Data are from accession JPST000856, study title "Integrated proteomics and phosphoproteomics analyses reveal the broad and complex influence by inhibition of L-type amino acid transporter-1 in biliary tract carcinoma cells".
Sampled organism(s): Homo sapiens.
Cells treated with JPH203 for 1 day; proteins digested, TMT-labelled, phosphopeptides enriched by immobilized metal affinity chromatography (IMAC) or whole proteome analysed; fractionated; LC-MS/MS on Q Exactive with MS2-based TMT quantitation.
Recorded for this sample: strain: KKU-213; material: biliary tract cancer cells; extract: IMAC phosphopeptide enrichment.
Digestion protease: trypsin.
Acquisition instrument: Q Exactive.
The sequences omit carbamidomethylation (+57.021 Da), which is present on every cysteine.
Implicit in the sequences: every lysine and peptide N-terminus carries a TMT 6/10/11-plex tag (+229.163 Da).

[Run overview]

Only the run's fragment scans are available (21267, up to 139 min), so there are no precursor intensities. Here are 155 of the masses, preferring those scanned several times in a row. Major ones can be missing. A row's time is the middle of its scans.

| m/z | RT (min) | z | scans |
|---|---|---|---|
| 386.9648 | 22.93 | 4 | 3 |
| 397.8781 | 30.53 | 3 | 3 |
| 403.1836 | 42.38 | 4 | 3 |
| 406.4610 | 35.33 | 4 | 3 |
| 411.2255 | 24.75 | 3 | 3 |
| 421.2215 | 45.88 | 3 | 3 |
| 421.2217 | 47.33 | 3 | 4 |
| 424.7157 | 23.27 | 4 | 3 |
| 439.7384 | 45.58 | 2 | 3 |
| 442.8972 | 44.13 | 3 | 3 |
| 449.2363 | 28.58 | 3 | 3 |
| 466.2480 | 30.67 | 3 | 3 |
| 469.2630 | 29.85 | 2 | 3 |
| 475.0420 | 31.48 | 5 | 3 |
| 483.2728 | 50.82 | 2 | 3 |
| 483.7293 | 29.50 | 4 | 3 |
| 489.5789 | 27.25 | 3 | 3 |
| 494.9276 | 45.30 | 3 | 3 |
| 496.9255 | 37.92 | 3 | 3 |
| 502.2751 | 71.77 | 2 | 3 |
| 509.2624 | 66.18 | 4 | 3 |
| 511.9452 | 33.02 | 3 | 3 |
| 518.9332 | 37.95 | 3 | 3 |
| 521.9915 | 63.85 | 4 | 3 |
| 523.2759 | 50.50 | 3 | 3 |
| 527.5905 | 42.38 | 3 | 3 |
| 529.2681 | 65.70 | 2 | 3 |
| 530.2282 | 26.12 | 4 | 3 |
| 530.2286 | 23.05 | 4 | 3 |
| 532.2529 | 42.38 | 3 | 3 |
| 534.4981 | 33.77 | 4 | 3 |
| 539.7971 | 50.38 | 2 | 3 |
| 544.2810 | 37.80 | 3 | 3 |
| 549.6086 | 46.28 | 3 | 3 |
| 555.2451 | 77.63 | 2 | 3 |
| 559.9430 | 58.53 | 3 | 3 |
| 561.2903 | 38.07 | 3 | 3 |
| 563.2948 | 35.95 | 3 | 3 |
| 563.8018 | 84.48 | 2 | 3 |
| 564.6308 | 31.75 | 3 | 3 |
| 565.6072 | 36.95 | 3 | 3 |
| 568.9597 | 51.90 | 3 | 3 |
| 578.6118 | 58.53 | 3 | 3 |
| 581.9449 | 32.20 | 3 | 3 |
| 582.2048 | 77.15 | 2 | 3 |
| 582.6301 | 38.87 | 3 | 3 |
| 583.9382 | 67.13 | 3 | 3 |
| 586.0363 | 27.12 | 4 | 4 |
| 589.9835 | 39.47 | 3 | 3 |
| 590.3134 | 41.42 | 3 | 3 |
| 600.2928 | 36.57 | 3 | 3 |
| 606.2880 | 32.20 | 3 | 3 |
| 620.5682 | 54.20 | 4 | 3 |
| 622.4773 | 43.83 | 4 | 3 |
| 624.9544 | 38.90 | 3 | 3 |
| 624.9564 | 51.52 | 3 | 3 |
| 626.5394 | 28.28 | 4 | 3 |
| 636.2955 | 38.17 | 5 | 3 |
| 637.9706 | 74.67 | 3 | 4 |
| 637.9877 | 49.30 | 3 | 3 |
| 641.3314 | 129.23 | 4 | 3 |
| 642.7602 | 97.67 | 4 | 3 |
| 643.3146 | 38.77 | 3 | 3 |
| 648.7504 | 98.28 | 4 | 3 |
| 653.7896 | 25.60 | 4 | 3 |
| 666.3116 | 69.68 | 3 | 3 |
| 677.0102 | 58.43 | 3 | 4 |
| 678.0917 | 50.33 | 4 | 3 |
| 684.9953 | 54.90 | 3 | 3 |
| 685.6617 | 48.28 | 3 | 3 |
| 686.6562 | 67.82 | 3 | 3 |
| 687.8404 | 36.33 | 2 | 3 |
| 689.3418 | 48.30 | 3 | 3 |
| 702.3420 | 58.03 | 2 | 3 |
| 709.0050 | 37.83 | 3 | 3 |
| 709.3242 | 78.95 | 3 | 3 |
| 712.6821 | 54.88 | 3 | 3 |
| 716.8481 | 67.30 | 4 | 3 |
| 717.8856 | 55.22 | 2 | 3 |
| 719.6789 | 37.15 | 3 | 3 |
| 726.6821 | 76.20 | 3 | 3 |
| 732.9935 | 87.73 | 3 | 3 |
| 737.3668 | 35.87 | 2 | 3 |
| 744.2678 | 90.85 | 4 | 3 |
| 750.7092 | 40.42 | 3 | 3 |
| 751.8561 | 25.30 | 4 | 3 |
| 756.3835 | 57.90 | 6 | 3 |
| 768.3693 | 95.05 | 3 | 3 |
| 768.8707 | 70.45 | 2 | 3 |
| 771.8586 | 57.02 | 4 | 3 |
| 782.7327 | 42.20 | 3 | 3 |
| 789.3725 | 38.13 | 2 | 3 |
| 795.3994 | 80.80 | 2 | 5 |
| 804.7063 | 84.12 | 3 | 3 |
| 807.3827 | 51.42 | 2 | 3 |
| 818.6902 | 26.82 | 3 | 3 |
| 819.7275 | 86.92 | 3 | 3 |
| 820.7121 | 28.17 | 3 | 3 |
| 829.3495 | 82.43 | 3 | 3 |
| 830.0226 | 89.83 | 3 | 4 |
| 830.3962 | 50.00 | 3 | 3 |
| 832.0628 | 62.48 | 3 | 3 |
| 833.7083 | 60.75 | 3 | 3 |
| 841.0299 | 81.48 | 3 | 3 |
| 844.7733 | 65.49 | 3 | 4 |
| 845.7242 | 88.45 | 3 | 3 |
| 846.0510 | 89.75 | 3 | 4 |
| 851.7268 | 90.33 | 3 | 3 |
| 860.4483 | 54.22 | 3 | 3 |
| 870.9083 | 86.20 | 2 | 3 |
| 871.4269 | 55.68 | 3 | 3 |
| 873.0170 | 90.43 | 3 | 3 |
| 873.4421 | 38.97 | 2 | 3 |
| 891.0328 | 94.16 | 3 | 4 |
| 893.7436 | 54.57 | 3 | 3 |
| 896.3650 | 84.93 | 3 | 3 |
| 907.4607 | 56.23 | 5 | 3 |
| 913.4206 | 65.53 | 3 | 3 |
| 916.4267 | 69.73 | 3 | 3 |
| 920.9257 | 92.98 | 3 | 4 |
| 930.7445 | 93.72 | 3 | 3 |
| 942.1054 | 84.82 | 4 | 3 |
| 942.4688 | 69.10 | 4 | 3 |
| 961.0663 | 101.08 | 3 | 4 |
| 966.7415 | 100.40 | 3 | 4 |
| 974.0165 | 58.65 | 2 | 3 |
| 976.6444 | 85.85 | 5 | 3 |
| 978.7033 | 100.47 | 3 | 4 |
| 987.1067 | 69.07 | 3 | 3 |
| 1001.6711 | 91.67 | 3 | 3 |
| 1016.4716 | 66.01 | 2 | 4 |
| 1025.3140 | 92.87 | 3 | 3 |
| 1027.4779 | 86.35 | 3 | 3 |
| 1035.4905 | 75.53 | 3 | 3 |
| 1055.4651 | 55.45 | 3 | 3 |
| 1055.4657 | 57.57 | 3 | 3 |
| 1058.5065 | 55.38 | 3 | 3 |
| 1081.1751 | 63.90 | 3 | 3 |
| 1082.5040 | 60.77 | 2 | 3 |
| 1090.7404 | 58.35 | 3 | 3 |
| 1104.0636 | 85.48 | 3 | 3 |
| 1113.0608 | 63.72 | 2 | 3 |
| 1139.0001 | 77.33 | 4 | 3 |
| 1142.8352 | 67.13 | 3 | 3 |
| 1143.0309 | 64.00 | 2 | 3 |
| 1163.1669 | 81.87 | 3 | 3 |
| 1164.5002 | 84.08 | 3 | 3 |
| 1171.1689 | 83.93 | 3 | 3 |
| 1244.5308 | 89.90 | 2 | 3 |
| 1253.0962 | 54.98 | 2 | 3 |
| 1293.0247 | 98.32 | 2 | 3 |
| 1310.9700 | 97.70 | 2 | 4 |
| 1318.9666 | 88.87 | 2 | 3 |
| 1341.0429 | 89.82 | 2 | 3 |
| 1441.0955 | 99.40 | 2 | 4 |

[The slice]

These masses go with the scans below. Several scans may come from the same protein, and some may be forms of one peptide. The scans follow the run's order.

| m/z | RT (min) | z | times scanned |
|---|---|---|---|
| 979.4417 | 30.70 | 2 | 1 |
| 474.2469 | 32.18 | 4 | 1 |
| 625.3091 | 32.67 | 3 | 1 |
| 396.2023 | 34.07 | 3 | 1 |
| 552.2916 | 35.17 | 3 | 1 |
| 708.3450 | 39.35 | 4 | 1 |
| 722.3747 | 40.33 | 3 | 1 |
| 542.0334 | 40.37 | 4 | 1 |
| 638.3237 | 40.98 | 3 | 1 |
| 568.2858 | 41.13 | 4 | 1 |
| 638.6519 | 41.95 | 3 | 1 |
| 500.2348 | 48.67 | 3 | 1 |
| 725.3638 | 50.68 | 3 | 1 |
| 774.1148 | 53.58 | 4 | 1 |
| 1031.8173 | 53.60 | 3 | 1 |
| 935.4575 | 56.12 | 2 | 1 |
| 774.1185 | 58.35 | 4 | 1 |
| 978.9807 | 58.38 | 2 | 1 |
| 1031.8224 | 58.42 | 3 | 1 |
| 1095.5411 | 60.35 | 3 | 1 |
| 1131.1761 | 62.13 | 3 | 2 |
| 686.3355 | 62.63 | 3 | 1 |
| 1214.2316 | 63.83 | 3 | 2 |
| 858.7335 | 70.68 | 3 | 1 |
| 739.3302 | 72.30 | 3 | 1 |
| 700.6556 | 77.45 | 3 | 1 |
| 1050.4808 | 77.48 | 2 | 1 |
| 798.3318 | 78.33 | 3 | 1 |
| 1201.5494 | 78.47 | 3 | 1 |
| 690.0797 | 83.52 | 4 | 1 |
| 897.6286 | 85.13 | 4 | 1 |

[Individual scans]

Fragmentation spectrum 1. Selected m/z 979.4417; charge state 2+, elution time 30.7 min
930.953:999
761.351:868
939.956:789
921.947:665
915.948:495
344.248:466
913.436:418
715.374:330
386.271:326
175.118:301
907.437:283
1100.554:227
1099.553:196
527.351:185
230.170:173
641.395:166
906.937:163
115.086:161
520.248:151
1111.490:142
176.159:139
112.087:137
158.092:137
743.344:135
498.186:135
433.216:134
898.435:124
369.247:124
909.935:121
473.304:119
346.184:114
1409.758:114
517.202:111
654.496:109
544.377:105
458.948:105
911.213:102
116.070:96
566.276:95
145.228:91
Top hit: RSVCPGGSS(ph)PGSSSGGGR, fairly high, 85% or anything else, very low, 15%
Explained peaks:
y9+ 761.351
b4-NH3+ 715.374
b1+ 386.271
y1+ 175.118
b9-H3PO4+ iso1 1100.554
b9-H3PO4+ 1099.553
whole tag 230.170
y6+ 520.248
R-NH3 immonium 112.087
y1-NH3+ 158.092
y9-H2O+ 743.344
y5+ 433.216
b2+ 473.304
y4+ 346.184
a3+ 544.377

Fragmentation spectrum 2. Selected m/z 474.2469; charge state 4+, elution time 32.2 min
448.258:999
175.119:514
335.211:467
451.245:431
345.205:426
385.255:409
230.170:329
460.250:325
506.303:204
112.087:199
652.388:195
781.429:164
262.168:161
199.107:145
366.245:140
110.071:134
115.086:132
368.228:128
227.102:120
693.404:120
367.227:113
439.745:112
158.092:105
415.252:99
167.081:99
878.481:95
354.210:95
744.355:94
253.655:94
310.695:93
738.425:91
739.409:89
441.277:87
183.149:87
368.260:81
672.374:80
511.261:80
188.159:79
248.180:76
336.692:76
Top hit: HRPS(ph)PDPEQRPLR, high, 99%
Explained peaks:
y7++ 448.258
y1+ 175.119
y5++ 335.211
b6-H3PO4++ 451.245
b4-H3PO4++ 345.205
y3+ 385.255
whole tag 230.170
b2-NH3+ 506.303
R-NH3 immonium 112.087
y5-NH3+ 652.388
y6-NH3+ 781.429
b2++ 262.168
internal-PE-CO 199.107
H immonium 110.071
y3-NH3+ 368.228
internal-PE 227.102
b1+ 367.227
y7-NH3++ 439.745
y1-NH3+ 158.092
y7-NH3+ 878.481
b2-NH3++ 253.655
b3++ 310.695
internal-PEQR 511.261

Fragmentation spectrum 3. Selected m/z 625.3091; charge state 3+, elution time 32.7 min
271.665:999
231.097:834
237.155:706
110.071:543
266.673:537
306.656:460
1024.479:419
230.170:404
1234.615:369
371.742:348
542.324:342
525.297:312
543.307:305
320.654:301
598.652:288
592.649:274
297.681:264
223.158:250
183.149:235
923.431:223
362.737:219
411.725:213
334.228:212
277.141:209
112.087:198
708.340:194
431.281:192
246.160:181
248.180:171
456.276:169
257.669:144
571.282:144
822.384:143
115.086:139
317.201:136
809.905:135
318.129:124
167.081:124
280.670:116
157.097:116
Top hit: SRS(ph)PITTNHRPSPD, high, 99%
Explained peaks:
b3-H3PO4++ 271.665
y2+ 231.097
b2++ 237.155
H immonium 110.071
y9+ 1024.479
whole tag 230.170
y11+ 1234.615
b3-H3PO4+ 542.324
b3++ 320.654
precursor-H3PO4+++ 592.649
y8+ 923.431
y5-H2O++ 277.141
R-NH3 immonium 112.087
y6+ 708.340
b2-NH3+ 456.276
y5+ 571.282
y7+ 822.384
b1+ 317.201
y3+ 318.129

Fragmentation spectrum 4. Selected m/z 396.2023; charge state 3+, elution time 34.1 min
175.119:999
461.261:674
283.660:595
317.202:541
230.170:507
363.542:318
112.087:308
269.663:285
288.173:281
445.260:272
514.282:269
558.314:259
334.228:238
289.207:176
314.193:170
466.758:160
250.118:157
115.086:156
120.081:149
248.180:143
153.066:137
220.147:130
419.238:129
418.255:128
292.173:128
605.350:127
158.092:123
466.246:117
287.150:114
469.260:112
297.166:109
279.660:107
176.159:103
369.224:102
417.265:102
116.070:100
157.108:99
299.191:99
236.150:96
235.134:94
Top hit: SQS(ph)PFRR, high, 99%
Explained peaks:
y1+ 175.119
y3-NH3+ 461.261
b1+ 317.202
whole tag 230.170
precursor-H3PO4+++ 363.542
R-NH3 immonium 112.087
y4++ 288.173
b2+ 445.260
b3-H3PO4+ 514.282
y4-NH3+ 558.314
a1+ 289.207
y2-NH3+ 314.193
F immonium 120.081
y1-NH3+ 158.092
y4-NH3++ 279.660
a2+ 417.265
y1-H2O+ 157.108

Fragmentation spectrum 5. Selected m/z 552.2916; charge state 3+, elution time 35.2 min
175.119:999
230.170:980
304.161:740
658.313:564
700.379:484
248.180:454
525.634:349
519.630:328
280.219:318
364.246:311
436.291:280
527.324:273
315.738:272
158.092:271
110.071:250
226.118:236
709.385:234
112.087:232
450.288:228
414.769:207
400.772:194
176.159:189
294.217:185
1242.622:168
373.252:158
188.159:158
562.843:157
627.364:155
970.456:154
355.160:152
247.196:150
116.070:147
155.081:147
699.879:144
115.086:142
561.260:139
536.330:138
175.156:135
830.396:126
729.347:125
Top hit: KAS(ph)TAPGAEER, fairly high, 95%
Explained peaks:
y1+ 175.119
whole tag 230.170
y2+ 304.161
y6+ 658.313
precursor-H3PO4+++ 519.630
b3-H3PO4++ 364.246
b7-H3PO4++ 527.324
y1-NH3+ 158.092
internal-APG 226.118
R-NH3 immonium 112.087
b5-H3PO4++ 450.288
b4-H3PO4++ 414.769
b1++ 294.217
b8-H3PO4++ 562.843
b9-H3PO4++ 627.364
y10-H3PO4+ 970.456
internal-PGAE 355.160
internal-PG 155.081
y5+ 561.260
y8+ 830.396
y7+ 729.347

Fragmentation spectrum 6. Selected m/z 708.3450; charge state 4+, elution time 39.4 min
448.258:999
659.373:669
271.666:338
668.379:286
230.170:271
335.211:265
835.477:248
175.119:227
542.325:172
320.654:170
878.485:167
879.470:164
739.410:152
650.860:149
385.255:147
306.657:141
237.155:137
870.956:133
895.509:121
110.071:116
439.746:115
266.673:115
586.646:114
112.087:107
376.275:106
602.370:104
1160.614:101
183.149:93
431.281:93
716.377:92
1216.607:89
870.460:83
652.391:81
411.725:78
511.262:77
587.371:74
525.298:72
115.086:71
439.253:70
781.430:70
Relative to scan 2, the neutral mass is about 936.39 Da heavier. The peaks in common include that scan's y1+, y3+, y5++ and y7++.
Top hit: SRS(ph)PITTNHRPS(ph)PDPEQRPLR, medium, 70% or SRS(ph)PITT(ph)NHRPSPDPEQRPLR, very low, 10% or SRS(ph)PIT(ph)TNHRPSPDPEQRPLR, very low, 5% or anything else, very low, 15%
The doubt is over which residue is modified.
Explained peaks for the leading candidate:
y7++ 448.258
b3-H3PO4++ 271.666
whole tag 230.170
y5++ 335.211
y1+ 175.119
b3-H3PO4+ 542.325
b3++ 320.654
y7-NH3+ 878.485
y3+ 385.255
b2++ 237.155
y7+ 895.509
H immonium 110.071
y7-NH3++ 439.746
R-NH3 immonium 112.087
y5-NH3+ 652.391
internal-PEQR 511.262
y7-H2O++ 439.253
y6-NH3+ 781.430

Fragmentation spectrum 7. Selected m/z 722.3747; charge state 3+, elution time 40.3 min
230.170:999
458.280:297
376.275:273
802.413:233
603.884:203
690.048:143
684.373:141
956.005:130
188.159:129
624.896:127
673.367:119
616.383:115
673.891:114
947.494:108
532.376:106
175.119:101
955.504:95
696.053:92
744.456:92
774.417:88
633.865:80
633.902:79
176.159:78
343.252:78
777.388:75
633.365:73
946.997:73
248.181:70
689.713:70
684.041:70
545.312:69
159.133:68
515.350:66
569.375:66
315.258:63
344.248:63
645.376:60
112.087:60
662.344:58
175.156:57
Top hit: LDSQEPGRQT(ph)PDRK, high, 99%
Explained peaks:
whole tag 230.170
b2+ 458.280
y1+ 376.275
b5+ 802.413
precursor-H3PO4+++ iso1 690.048
b4+ 673.367
y2+ 532.376
y4+ 744.456
a5+ 774.417
y9-H3PO4++ iso1 633.865
b1+ 343.252
y9-H3PO4++ 633.365
precursor-H3PO4+++ 689.713
b3+ 545.312
y2-NH3+ 515.350
a1+ 315.258
a4+ 645.376
R-NH3 immonium 112.087
b10-H3PO4++ 662.344

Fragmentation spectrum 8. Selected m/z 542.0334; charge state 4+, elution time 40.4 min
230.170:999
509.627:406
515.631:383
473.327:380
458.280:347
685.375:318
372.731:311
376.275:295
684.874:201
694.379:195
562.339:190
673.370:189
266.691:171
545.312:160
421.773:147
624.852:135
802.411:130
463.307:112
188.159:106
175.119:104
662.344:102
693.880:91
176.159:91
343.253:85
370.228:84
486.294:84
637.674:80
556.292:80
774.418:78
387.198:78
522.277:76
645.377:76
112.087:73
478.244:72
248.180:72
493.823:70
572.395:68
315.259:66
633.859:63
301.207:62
The same neutral mass as scan 7, in a different charge state and at about the same time. Recurring here: that scan's b1+, b2+, b3+, b4+, b5+ and y1+.
Top hit: LDSQEPGRQT(ph)PDRK, high, 99%
Explained peaks:
whole tag 230.170
b2+ 458.280
y4++ 372.731
y1+ 376.275
b4+ 673.370
y2++ 266.691
b3+ 545.312
b5+ 802.411
b10-H3PO4++ 662.344
b1+ 343.253
a5+ 774.418
a4+ 645.377
R-NH3 immonium 112.087
a1+ 315.259

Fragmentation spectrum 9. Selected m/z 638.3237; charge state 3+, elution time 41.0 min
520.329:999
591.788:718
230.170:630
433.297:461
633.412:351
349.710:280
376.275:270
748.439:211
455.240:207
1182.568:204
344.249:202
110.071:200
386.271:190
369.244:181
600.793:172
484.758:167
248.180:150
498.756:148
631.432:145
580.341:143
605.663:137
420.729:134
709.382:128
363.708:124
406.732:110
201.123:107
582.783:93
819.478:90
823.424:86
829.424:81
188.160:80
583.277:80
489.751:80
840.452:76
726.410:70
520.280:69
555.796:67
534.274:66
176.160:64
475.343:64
Top hit: RPNENS(ph)SADISGK, fairly high, 90% or RPNENSS(ph)ADISGK, very low, 10%
The doubt is over which residue is modified.
Explained peaks for the leading candidate:
y3+ 520.329
b9-H3PO4++ 591.788
whole tag 230.170
y2+ 433.297
y4+ 633.412
y1+ 376.275
y5+ 748.439
b6-H3PO4++ 455.240
b9-H3PO4+ 1182.568
b1+ 386.271
b7-H3PO4++ 498.756
b3-NH3+ 580.341
precursor-H3PO4+++ 605.663
b5++ 420.729
b4-NH3+ 709.382
b4++ 363.708
internal-IS 201.123
y6+ 819.478
b5-NH3+ 823.424
b5+ 840.452
b4+ 726.410
b8-H3PO4++ 534.274

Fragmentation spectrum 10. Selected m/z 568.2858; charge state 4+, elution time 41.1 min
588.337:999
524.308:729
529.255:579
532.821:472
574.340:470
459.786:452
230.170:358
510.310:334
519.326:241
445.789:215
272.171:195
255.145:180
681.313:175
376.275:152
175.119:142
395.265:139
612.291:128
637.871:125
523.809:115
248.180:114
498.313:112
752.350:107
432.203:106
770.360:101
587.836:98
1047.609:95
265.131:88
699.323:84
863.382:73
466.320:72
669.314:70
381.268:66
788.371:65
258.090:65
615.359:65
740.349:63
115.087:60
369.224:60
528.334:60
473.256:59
Top hit: KTTEEQVQAST(ph)PCPR, fairly high, 95%
Explained peaks:
b6++ 588.337
b5++ 524.308
y4+ 529.255
b4++ 459.786
whole tag 230.170
y2+ 272.171
y2-NH3+ 255.145
y1+ 175.119
b3++ 395.265
y5-H3PO4+ 612.291
b7++ 637.871
y3+ 432.203
y7-H3PO4+ 770.360
b5+ 1047.609
y4++ 265.131
y6-H3PO4+ 699.323
internal-PC 258.090

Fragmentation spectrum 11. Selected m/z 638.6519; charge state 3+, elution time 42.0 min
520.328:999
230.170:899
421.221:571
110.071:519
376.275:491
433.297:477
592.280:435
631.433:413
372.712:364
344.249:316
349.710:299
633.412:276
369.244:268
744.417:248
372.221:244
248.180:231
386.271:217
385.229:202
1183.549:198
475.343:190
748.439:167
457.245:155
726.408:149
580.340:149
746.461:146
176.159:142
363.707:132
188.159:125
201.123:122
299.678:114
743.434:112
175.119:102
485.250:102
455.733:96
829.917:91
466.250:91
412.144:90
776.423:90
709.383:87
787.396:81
Compared with scan 9, the neutral mass is about 0.98 Da heavier. The peaks in common include scan 9's b1+, b4+, b4++, y1+, y2+, y3+, y4+ and y5+. Shifted by that mass, divided by the ion's charge: that scan's b5++ to 421.221.
Top hit: RPNEN(deam)S(ph)SADISGK, fairly high, 90%
Explained peaks:
y3+ 520.328
whole tag 230.170
b5++ 421.221
y1+ 376.275
y2+ 433.297
b9-H3PO4++ 592.280
y4+ 633.412
b1+ 386.271
b9-H3PO4+ 1183.549
y5+ 748.439
b4+ 726.408
b3-NH3+ 580.340
b4++ 363.707
internal-IS 201.123
b6-H3PO4++ 455.733
b4-NH3+ 709.383

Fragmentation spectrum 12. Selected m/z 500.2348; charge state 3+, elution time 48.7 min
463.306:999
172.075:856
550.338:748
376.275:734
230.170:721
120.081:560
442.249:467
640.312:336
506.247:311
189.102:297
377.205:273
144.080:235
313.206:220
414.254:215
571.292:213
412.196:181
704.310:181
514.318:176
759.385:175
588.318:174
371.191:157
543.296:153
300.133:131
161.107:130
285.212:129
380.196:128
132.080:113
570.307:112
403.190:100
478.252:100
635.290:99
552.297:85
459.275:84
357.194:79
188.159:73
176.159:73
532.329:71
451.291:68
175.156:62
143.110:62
Top hit: M(ox)EES(ph)FSSK, high, 98%
Explained peaks:
y2+ 463.306
y3+ 550.338
y1+ 376.275
whole tag 230.170
F immonium 120.081
b2-CH4SO+ 442.249
b2+ 506.247
b1+ 377.205
b3-CH4SO+ 571.292
b4-H3PO4+ 704.310
a2+ 478.252
b3+ 635.290
y3-H2O+ 532.329

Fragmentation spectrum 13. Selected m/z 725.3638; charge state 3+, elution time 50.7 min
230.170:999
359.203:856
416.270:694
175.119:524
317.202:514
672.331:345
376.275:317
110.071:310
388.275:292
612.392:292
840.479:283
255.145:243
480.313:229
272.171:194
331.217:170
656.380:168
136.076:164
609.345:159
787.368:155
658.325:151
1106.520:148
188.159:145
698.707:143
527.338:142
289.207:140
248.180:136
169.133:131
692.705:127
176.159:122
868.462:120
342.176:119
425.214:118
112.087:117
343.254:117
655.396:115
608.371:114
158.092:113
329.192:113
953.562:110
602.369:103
Top hit: SVPVNNLPERS(ph)PTDSPR, high, 98%
Explained peaks:
whole tag 230.170
y3+ 359.203
b2+ 416.270
y1+ 175.119
b1+ 317.202
y6+ 672.331
a2+ 388.275
b4+ 612.392
b6+ 840.479
y2-NH3+ 255.145
y2+ 272.171
a1+ 289.207
precursor-H3PO4+++ 692.705
y3-NH3+ 342.176
internal-PVNN 425.214
R-NH3 immonium 112.087
y1-NH3+ 158.092
b7+ 953.562

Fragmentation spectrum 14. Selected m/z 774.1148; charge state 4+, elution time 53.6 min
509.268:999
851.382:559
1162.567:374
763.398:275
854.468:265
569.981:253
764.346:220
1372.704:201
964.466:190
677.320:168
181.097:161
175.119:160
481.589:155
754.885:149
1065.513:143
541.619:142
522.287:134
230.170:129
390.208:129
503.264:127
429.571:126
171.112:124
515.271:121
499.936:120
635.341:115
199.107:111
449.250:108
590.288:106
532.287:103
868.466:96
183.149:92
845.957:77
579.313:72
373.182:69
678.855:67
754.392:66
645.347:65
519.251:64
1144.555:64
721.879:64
Top hit: LREQGTESRSS(ph)T(ph)PLPTISSSAENTR, very low, 35% or LREQGTESRS(ph)ST(ph)PLPTISSSAENTR, very low, 30% or LREQGTES(ph)RSST(ph)PLPTISSSAENTR, very low, 25% or LREQGT(ph)ESRSST(ph)PLPTISSSAENTR, very low, 5%
The doubt is over which residue is modified.
Explained peaks for the leading candidate:
y8+ 851.382
y11+ 1162.567
y7+ 764.346
y13+ 1372.704
y9+ 964.466
y6+ 677.320
internal-PT-H2O 181.097
y1+ 175.119
y10+ 1065.513
b7++ 522.287
whole tag 230.170
y3+ 390.208
b9+++ 429.571
internal-PT-CO 171.112
b9-NH3++ 635.341
internal-PT 199.107
b6-NH3++ 449.250
y5+ 590.288
y3-NH3+ 373.182
b10-NH3++ 678.855
y4+ 519.251
y11-H2O+ 1144.555
b11-H3PO4++ 721.879

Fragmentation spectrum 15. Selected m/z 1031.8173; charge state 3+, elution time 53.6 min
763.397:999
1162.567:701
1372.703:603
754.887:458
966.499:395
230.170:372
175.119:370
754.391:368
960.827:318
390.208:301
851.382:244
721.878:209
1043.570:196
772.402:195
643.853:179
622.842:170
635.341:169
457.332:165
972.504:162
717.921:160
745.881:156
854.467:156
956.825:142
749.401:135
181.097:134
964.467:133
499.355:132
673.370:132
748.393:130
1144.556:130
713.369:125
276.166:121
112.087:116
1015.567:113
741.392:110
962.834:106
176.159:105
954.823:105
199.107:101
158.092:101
Top hit: LREQGTESRSS(ph)T(ph)PLPTISSSAENTR, medium, 65% or LREQGTESRS(ph)ST(ph)PLPTISSSAENTR, very low, 20% or anything else, very low, 15%
The doubt is over which residue is modified.
Explained peaks for the leading candidate:
y11+ 1162.567
y13+ 1372.703
whole tag 230.170
y1+ 175.119
y3+ 390.208
y8+ 851.382
b11-H3PO4++ 721.878
b7+ 1043.570
b9++ 643.853
b9-NH3++ 635.341
y9+ 964.467
b2+ 499.355
y11-H2O+ 1144.556
y2+ 276.166
R-NH3 immonium 112.087
a7+ 1015.567
y1-NH3+ 158.092

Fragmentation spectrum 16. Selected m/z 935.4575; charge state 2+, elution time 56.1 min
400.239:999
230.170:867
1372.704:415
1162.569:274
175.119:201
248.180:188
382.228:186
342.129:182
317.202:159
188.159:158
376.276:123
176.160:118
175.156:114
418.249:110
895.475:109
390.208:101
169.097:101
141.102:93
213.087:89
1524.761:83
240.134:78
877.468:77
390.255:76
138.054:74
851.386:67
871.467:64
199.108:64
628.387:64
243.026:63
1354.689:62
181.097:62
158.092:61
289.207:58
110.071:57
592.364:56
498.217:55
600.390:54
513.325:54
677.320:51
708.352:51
Top hit: ST(ph)PLPTISSSAENTR, high, 98%
Explained peaks:
b2-H3PO4+ 400.239
whole tag 230.170
y13+ 1372.704
y11+ 1162.569
y1+ 175.119
b1+ 317.202
y3+ 390.208
y8+ 851.386
internal-PT 199.108
y13-H2O+ 1354.689
internal-PT-H2O 181.097
y1-NH3+ 158.092
a1+ 289.207
b2+ 498.217
y6+ 677.320
b4+ 708.352

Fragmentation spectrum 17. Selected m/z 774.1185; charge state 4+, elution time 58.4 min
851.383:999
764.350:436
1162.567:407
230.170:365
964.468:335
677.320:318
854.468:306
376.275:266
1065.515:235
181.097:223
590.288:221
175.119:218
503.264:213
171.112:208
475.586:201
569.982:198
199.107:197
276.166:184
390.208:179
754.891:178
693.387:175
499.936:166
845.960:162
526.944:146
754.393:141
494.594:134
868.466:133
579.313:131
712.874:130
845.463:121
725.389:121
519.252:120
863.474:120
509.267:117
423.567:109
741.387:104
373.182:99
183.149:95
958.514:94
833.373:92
Top hit: LREQGTESRSS(ph)T(ph)PLPTISSSAENTR, very low, 15% or LREQGTESRS(ph)ST(ph)PLPTISSSAENTR, very low, 15% or LREQGT(ph)ESRSST(ph)PLPTISSSAENTR, very low, 15% or LREQGTES(ph)RSST(ph)PLPTISSSAENTR, very low, 15% or anything else, low, 40%
The doubt is over which residue is modified.
Explained peaks for the leading candidate:
y8+ 851.383
y7+ 764.350
y11+ 1162.567
whole tag 230.170
y9+ 964.468
y6+ 677.320
y10+ 1065.515
internal-PT-H2O 181.097
y5+ 590.288
y1+ 175.119
internal-PT-CO 171.112
internal-PT 199.107
y2+ 276.166
y3+ 390.208
y4+ 519.252
y3-NH3+ 373.182
y8-H2O+ 833.373

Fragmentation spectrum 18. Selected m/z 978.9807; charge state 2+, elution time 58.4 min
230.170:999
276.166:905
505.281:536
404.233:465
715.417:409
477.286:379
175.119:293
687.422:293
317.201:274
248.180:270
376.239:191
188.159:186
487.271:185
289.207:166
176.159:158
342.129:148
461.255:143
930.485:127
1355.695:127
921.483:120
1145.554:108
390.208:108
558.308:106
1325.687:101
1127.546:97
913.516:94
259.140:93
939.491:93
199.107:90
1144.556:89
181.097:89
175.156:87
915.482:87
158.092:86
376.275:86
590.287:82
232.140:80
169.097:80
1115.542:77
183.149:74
Top hit: SSTPLPTIS(ph)SSAENTR, low, 45% or SSTPLPTISSS(ph)AENTR, very low, 30% or SSTPLPTISS(ph)SAENTR, very low, 25%
The doubt is over which residue is modified.
Explained peaks for the leading candidate:
whole tag 230.170
y2+ 276.166
b3+ 505.281
b2+ 404.233
b5+ 715.417
a3+ 477.286
y1+ 175.119
a5+ 687.422
b1+ 317.201
a2+ 376.239
b3-H2O+ 487.271
a1+ 289.207
y11-H3PO4+ iso1 1145.554
y3+ 390.208
b7+ 913.516
y2-NH3+ 259.140
internal-TP 199.107
y11-H3PO4+ 1144.556
internal-TP-H2O 181.097
y1-NH3+ 158.092
y5+ 590.287

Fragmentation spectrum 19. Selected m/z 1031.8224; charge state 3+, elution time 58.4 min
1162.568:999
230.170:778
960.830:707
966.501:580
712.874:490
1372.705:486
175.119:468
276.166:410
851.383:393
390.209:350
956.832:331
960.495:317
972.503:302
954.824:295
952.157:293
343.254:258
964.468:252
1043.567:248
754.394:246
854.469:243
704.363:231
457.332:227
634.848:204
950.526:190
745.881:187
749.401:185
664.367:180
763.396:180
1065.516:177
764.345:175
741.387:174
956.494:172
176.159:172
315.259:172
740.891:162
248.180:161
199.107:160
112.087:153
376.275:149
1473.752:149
Top hit: LREQGTES(ph)RSS(ph)TPLPTISSSAENTR, very low, 35% or LREQGTES(ph)RSST(ph)PLPTISSSAENTR, very low, 15% or LREQGTESRS(ph)S(ph)TPLPTISSSAENTR, very low, 15% or LREQGTES(ph)RS(ph)STPLPTISSSAENTR, very low, 10% or anything else, very low, 25%
The doubt is over which residue is modified.
Explained peaks for the leading candidate:
y11+ 1162.568
whole tag 230.170
y13+ 1372.705
y1+ 175.119
y2+ 276.166
y8+ 851.383
y3+ 390.209
b1+ 343.254
y9+ 964.468
b7+ 1043.567
b9-H3PO4++ 634.848
y10+ 1065.516
y7+ 764.345
a1+ 315.259
R-NH3 immonium 112.087
y14+ 1473.752

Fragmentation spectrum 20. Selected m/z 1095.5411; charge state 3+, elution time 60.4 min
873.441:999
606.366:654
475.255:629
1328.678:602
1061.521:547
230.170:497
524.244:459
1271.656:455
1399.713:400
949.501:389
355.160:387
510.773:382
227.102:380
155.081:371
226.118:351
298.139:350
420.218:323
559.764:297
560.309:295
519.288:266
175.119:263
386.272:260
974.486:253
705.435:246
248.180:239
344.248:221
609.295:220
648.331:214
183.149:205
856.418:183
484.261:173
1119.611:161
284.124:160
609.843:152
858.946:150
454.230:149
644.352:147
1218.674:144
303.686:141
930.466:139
Top hit: RHT(ph)VEDAVVSQGPEAAGPLSTPQEVSASR, high, 99%
Explained peaks:
y8+ 873.441
b3-H3PO4+ 606.366
b6-H3PO4++ 475.255
y13+ 1328.678
y10+ 1061.521
whole tag 230.170
b6++ 524.244
y12+ 1271.656
y14+ 1399.713
b6-H3PO4+ 949.501
internal-PQE 355.160
b7-H3PO4++ 510.773
internal-PE 227.102
internal-GP 155.081
internal-PQ 226.118
internal-PEA 298.139
y4+ 420.218
b7++ 559.764
b8-H3PO4++ 560.309
y5+ 519.288
y1+ 175.119
b1+ 386.272
y9+ 974.486
b4-H3PO4+ 705.435
b8++ 609.295
y6+ 648.331
y8-NH3+ 856.418
b8-H3PO4+ 1119.611
internal-GPE 284.124
b9-H3PO4++ 609.843
b14-H3PO4++ 858.946
internal-PQEV 454.230
b9-H3PO4+ 1218.674
b3-H3PO4++ 303.686

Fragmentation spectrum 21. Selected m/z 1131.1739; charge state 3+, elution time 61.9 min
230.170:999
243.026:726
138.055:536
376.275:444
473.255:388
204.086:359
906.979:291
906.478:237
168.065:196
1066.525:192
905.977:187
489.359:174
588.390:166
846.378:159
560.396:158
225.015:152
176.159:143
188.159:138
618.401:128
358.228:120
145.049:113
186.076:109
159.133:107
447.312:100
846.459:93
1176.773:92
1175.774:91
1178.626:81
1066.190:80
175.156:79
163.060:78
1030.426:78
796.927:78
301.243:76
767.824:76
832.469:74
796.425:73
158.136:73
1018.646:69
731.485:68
Top hit: QN(deam)GS(ph)NDSDRY(ph)SDNEEDSKIELK, fairly high, 90%
Explained peaks:
whole tag 230.170
y1+ 376.275
b2+ 473.255
y2+ 489.359
y6++ 588.390
y3+ 618.401
b1+ 358.228
y6+ iso1 1176.773
y6+ 1175.774
b8-H3PO4+ 1030.426
y4+ 731.485

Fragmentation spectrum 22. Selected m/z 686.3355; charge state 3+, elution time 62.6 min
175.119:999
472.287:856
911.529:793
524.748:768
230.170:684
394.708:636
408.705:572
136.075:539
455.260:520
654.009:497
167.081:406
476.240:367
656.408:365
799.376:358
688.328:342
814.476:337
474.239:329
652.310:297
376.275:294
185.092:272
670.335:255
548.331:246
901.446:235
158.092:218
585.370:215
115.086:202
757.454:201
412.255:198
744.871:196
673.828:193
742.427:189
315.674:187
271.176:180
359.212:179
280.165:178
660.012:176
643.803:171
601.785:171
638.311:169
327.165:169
Top hit: EDRGEYS(ph)PGTALPSLR, high, 99%
Explained peaks:
y1+ 175.119
y4+ 472.287
y9+ 911.529
b7-H3PO4++ 524.748
whole tag 230.170
b5++ 408.705
Y immonium 136.075
y4-NH3+ 455.260
internal-PS-H2O 167.081
y6+ 656.408
b5-NH3+ 799.376
y8+ 814.476
b2+ 474.239
b10-H3PO4++ 652.310
internal-PS 185.092
b4-NH3+ 670.335
y1-NH3+ 158.092
y5+ 585.370
y7+ 757.454
b3++ 315.674
y2-NH3+ 271.176
b1+ 359.212
b9-H3PO4++ 601.785
internal-PGTA 327.165

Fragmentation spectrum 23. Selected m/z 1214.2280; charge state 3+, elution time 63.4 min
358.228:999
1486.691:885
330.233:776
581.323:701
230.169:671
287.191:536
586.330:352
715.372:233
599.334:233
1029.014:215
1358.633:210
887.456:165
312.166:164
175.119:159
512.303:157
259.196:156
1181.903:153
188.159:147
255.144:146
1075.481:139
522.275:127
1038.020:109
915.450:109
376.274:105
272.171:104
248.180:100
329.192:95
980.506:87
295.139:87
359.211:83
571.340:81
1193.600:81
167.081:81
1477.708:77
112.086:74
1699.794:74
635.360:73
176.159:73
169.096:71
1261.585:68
Top hit: GAPGSPT(ph)QERPAGGLGEAPN(deam)GAPSVCAEEGSLGPR, fairly high, 90%
Explained peaks:
b2+ 358.228
y15+ 1486.691
a2+ 330.233
b5-H2O+ 581.323
whole tag 230.169
b1+ 287.191
y6+ 586.330
y7+ 715.372
b5+ 599.334
b20-H3PO4++ 1029.014
y13+ 1358.633
b17-H3PO4++ 887.456
y3-NH3+ 312.166
y1+ 175.119
b4+ 512.303
a1+ 259.196
y2-NH3+ 255.144
y10+ 1075.481
y9+ 915.450
y2+ 272.171
y3+ 329.192
a5+ 571.340
R-NH3 immonium 112.086
internal-AP 169.096
y12+ 1261.585

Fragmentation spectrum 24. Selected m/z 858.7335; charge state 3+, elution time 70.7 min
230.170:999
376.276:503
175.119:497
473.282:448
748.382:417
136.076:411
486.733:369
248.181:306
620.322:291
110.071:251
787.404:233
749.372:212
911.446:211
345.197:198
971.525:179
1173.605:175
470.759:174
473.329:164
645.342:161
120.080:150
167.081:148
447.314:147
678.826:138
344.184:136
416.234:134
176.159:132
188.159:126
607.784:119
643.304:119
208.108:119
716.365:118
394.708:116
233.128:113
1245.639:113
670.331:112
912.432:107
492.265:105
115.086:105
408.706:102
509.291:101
Top hit: ADRDESS(ph)PYAAMLAAQDVAQR, medium, 80% or ADRDES(ph)SPYAAMLAAQDVAQR, very low, 15%
The doubt is over which residue is modified.
Explained peaks for the leading candidate:
whole tag 230.170
y1+ 175.119
y4+ 473.282
Y immonium 136.076
b7-H3PO4++ 486.733
y7+ 787.404
y9+ 971.525
y11+ 1173.605
b4++ 344.184
b2+ 416.234
y6+ 716.365
b4-NH3+ 670.331
b5++ 408.706

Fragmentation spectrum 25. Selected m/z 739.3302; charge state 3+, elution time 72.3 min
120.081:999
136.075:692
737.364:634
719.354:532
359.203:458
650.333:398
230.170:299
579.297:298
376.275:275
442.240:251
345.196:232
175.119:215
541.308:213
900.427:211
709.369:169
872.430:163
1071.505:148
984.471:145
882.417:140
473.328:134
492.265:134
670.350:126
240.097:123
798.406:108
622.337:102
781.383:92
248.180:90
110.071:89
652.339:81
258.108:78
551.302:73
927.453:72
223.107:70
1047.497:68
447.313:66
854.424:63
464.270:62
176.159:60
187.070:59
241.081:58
Top hit: DFSASYFSGEQEVT(ph)PSR, high, 98%
Explained peaks:
F immonium 120.081
Y immonium 136.075
b5+ 737.364
b5-H2O+ 719.354
y3+ 359.203
b4+ 650.333
whole tag 230.170
b3+ 579.297
y4-H3PO4+ 442.240
b1+ 345.196
y1+ 175.119
y5-H3PO4+ 541.308
b6+ 900.427
a5+ 709.369
a6+ 872.430
y10-H3PO4+ 1071.505
y9-H3PO4+ 984.471
b6-H2O+ 882.417
b2+ 492.265
y6-H3PO4+ 670.350
internal-EQ-H2O 240.097
y7-H3PO4+ 798.406
a4+ 622.337
internal-EQ 258.108
a3+ 551.302
y8-H3PO4+ 927.453
b7+ 1047.497
a2+ 464.270
internal-GE 187.070

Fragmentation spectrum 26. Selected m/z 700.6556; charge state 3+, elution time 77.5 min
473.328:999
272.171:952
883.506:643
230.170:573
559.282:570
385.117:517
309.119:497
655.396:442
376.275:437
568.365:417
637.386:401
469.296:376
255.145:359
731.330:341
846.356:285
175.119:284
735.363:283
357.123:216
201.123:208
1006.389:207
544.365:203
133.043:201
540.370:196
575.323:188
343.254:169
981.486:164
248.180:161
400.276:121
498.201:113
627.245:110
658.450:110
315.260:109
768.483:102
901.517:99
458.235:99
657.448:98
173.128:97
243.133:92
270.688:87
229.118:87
Top hit: LGS(ph)VSLDLCDGDTGEPR, high, 99%
Explained peaks:
y2+ 272.171
b7-H3PO4+ 883.506
whole tag 230.170
y5+ 559.282
b5-H3PO4+ 655.396
b4-H3PO4+ 568.365
b3-H3PO4+ 469.296
y2-NH3+ 255.145
y7+ 731.330
y8+ 846.356
y1+ 175.119
b5-H2O+ 735.363
internal-SL 201.123
y9+ 1006.389
C(cam) immonium 133.043
b1+ 343.254
b7+ 981.486
b2+ 400.276
a1+ 315.260
b6-H3PO4+ 768.483
y4+ 458.235
internal-SL-CO 173.128
internal-LD 229.118

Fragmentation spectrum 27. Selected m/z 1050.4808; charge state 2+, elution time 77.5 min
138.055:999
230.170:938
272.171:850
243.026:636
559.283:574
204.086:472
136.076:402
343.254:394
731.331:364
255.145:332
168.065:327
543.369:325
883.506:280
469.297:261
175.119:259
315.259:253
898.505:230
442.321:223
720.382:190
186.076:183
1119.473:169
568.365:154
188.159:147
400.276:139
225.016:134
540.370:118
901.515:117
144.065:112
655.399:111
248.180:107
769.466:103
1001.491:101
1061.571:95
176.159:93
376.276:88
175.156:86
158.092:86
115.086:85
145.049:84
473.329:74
The same neutral mass as scan 26, at another charge and at about the same time. The peaks in common include that scan's b1+, b2+, y1+, y2+, y5+ and y7+.
Top hit: LGS(ph)VSLDLCDGDTGEPR, fairly high, 95% or LGSVS(ph)LDLCDGDTGEPR, very low, 5%
The doubt is over which residue is modified.
Explained peaks for the leading candidate:
whole tag 230.170
y2+ 272.171
y5+ 559.283
b1+ 343.254
y7+ 731.331
y2-NH3+ 255.145
b7-H3PO4+ 883.506
b3-H3PO4+ 469.297
y1+ 175.119
a1+ 315.259
y10+ 1119.473
b4-H3PO4+ 568.365
b2+ 400.276
b5-H3PO4+ 655.399
precursor-H3PO4++ 1001.491
y1-NH3+ 158.092

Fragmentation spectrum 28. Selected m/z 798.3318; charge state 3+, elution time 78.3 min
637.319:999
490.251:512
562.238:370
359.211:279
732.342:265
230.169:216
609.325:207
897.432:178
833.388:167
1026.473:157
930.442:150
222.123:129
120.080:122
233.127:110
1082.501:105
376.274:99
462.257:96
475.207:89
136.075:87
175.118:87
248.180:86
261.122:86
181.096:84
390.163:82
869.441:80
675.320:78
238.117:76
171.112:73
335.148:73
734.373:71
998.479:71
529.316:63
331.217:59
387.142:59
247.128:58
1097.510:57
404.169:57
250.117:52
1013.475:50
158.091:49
Top hit: EMFPYEAST(ph)PTGISAS(ph)CR, medium, 70% or EMFPYEAS(ph)TPTGISAS(ph)CR, very low, 25%
The doubt is over which residue is modified.
Explained peaks for the leading candidate:
b3+ 637.319
b2+ 490.251
y5-H3PO4+ 562.238
b1+ 359.211
y7-H3PO4+ 732.342
whole tag 230.169
a3+ 609.325
b5+ 897.432
y8-H3PO4+ 833.388
b6+ 1026.473
y9-H3PO4+ 930.442
F immonium 120.080
internal-PY-CO 233.127
a2+ 462.257
y4-H3PO4+ 475.207
Y immonium 136.075
y1+ 175.118
internal-PY 261.122
internal-PYE 390.163
a5+ 869.441
y6-H3PO4+ 675.320
internal-GI 171.112
y2+ 335.148
b4+ 734.373
a6+ 998.479
a1+ 331.217
b7+ 1097.510
y3-H3PO4+ 404.169
y1-NH3+ 158.091

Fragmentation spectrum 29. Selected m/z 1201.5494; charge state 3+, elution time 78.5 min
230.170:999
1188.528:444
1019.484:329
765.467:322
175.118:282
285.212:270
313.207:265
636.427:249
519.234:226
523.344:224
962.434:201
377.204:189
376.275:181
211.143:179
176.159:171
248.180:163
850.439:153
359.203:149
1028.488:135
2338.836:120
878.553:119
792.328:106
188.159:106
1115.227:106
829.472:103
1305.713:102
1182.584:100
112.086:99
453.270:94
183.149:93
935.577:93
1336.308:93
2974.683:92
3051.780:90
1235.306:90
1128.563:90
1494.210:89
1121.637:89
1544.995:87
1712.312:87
Top hit: M(ox)PLLELGGETT(ph)PPLSTERS(ph)PEAVGSECPSR, low, 55% or M(ox)PLLELGGET(ph)TPPLSTERS(ph)PEAVGSECPSR, very low, 10% or M(ox)PLLELGGET(ph)T(ph)PPLSTERSPEAVGSECPSR, very low, 5% or M(ox)PLLELGGETT(ph)PPLS(ph)TERSPEAVGSECPSR, very low, 5% or anything else, very low, 25%
The doubt is over which residue is modified.
Explained peaks for the leading candidate:
whole tag 230.170
y11+ 1188.528
y19-H3PO4++ 1019.484
b5-CH4SO+ 765.467
y1+ 175.118
b4-CH4SO+ 636.427
y4+ 519.234
b3-CH4SO+ 523.344
y9+ 962.434
b1+ 377.204
y3+ 359.203
b6-CH4SO+ 878.553
y7+ 792.328
b5+ 829.472
R-NH3 immonium 112.086
internal-PLLE 453.270
b7-CH4SO+ 935.577
b9-CH4SO+ 1121.637

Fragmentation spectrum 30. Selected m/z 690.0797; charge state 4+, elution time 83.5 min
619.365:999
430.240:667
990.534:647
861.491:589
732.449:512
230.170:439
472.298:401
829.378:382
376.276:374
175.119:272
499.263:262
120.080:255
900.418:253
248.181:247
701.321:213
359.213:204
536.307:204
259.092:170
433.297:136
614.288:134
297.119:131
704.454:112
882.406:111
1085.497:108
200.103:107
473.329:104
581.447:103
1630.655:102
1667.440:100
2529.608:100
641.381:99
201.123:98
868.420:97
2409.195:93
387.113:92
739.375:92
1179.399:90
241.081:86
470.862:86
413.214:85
Top hit: ELFIEEIQAGSQGQAGASDS(ph)PSAR, high, 99%
Explained peaks:
b3+ 619.365
y4+ 430.240
b6+ 990.534
b5+ 861.491
b4+ 732.449
whole tag 230.170
b2+ 472.298
y9-H3PO4+ 829.378
y1+ 175.119
y5-H3PO4+ 499.263
F immonium 120.080
y10-H3PO4+ 900.418
y7-H3PO4+ 701.321
b1+ 359.213
internal-EE 259.092
y6-H3PO4+ 614.288
a4+ 704.454
y12-H3PO4+ 1085.497
internal-QA 200.103
internal-EE-H2O 241.081
y4-NH3+ 413.214

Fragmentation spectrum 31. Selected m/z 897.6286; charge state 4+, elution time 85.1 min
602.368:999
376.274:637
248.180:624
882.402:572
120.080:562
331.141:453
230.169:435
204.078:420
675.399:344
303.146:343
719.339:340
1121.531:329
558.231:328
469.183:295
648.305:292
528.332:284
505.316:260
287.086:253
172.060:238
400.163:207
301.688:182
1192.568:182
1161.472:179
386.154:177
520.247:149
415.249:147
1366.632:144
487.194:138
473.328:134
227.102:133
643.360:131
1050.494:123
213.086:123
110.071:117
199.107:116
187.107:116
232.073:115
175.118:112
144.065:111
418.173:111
Top hit: unassigned

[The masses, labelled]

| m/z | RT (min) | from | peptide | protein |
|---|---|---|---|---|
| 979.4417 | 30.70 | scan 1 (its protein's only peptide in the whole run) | RSVCPGGSS(ph)PGSSSGGGR | SOWAHC (rests on one peptide) |
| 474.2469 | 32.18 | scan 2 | HRPS(ph)PDPEQRPLR | ETV6 |
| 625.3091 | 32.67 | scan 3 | SRS(ph)PITTNHRPSPD | ETV6 |
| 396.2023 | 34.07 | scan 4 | SQS(ph)PFRR | BOP1 |
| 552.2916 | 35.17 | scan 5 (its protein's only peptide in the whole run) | KAS(ph)TAPGAEER | ARL6IP4 (or a close relative) (rests on one peptide) |
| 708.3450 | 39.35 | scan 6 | SRS(ph)PITTNHRPS(ph)PDPEQRPLR (site uncertain) | ETV6 |
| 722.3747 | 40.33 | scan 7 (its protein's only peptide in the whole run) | LDSQEPGRQT(ph)PDRK | CXorf38 (rests on one peptide) |
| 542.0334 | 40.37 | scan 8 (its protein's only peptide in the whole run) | LDSQEPGRQT(ph)PDRK | CXorf38 (rests on one peptide) |
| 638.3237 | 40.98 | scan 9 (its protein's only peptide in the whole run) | RPNENS(ph)SADISGK (site uncertain) | FAM83F (rests on one peptide) |
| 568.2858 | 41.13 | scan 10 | KTTEEQVQAST(ph)PCPR | BOP1 |
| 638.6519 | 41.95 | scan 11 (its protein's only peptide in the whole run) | RPNEN(deam)S(ph)SADISGK | FAM83F (rests on one peptide) |
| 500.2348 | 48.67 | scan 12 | M(ox)EES(ph)FSSK | TMPO |
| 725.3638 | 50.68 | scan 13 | SVPVNNLPERS(ph)PTDSPR | CENPF |
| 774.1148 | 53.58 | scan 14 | LREQGTESRSS(ph)T(ph)PLPTISSSAENTR (site uncertain) | TMPO |
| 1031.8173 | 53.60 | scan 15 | LREQGTESRSS(ph)T(ph)PLPTISSSAENTR (site uncertain) | TMPO |
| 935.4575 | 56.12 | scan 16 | ST(ph)PLPTISSSAENTR | TMPO |
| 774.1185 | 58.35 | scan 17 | LREQGTESRSS(ph)T(ph)PLPTISSSAENTR (only a guess) | TMPO, if the peptide is right |
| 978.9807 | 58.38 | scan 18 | SSTPLPTIS(ph)SSAENTR (site uncertain) | TMPO |
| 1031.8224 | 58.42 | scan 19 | LREQGTES(ph)RSS(ph)TPLPTISSSAENTR (only a guess) | TMPO, if the peptide is right |
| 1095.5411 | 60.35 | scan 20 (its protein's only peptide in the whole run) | RHT(ph)VEDAVVSQGPEAAGPLSTPQEVSASR | ANKRD27 (rests on one peptide) |
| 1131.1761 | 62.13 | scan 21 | QN(deam)GS(ph)NDSDRY(ph)SDNEEDSKIELK | TMPO |
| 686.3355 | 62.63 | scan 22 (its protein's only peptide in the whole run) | EDRGEYS(ph)PGTALPSLR | SOX7 (rests on one peptide) |
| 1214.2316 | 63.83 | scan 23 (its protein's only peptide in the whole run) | GAPGSPT(ph)QERPAGGLGEAPN(deam)GAPSVCAEEGSLGPR | CRYBG1 (rests on one peptide) |
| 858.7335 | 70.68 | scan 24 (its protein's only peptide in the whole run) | ADRDESS(ph)PYAAMLAAQDVAQR (site uncertain) | RPS14 (rests on one peptide) |
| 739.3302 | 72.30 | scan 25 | DFSASYFSGEQEVT(ph)PSR | CENPF |
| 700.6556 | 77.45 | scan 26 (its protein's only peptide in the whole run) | LGS(ph)VSLDLCDGDTGEPR | METTL13 (rests on one peptide) |
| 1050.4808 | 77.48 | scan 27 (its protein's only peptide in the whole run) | LGS(ph)VSLDLCDGDTGEPR (site uncertain) | METTL13 (rests on one peptide) |
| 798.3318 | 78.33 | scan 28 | EMFPYEAST(ph)PTGISAS(ph)CR (site uncertain) | TMPO |
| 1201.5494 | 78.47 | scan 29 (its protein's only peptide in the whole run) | M(ox)PLLELGGETT(ph)PPLSTERS(ph)PEAVGSECPSR (uncertain) | CRYBG1, if the peptide is right (rests on one peptide) |
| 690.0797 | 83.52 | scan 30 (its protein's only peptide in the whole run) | ELFIEEIQAGSQGQAGASDS(ph)PSAR | CUX1 (rests on one peptide) |
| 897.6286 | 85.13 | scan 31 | not assigned | - |

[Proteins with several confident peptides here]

- Scans 2, 3 and 6: 3 peptides of Transcription factor ETV6 (ETV6, P41212). These scans cover residues 182-202 of its 452 residues.
- Scans 4 and 10: 2 peptides of Ribosome biogenesis protein BOP1 (BOP1, Q14137). These scans cover residues 96-110 and 571-577 of its 746 residues.
- Scans 12, 14, 15, 16, 18, 21 and 28: 6 peptides of Lamina-associated polypeptide 2, isoforms beta/gamma (TMPO, P42167). These scans cover residues 149-195, 347-364 and 382-389 of its 454 residues. Scans 17 and 19 may belong here too.
- Scans 13 and 25: 2 peptides of Centromere protein F (CENPF, P49454). These scans cover residues 240-256 and 3069-3085 of its 3114 residues.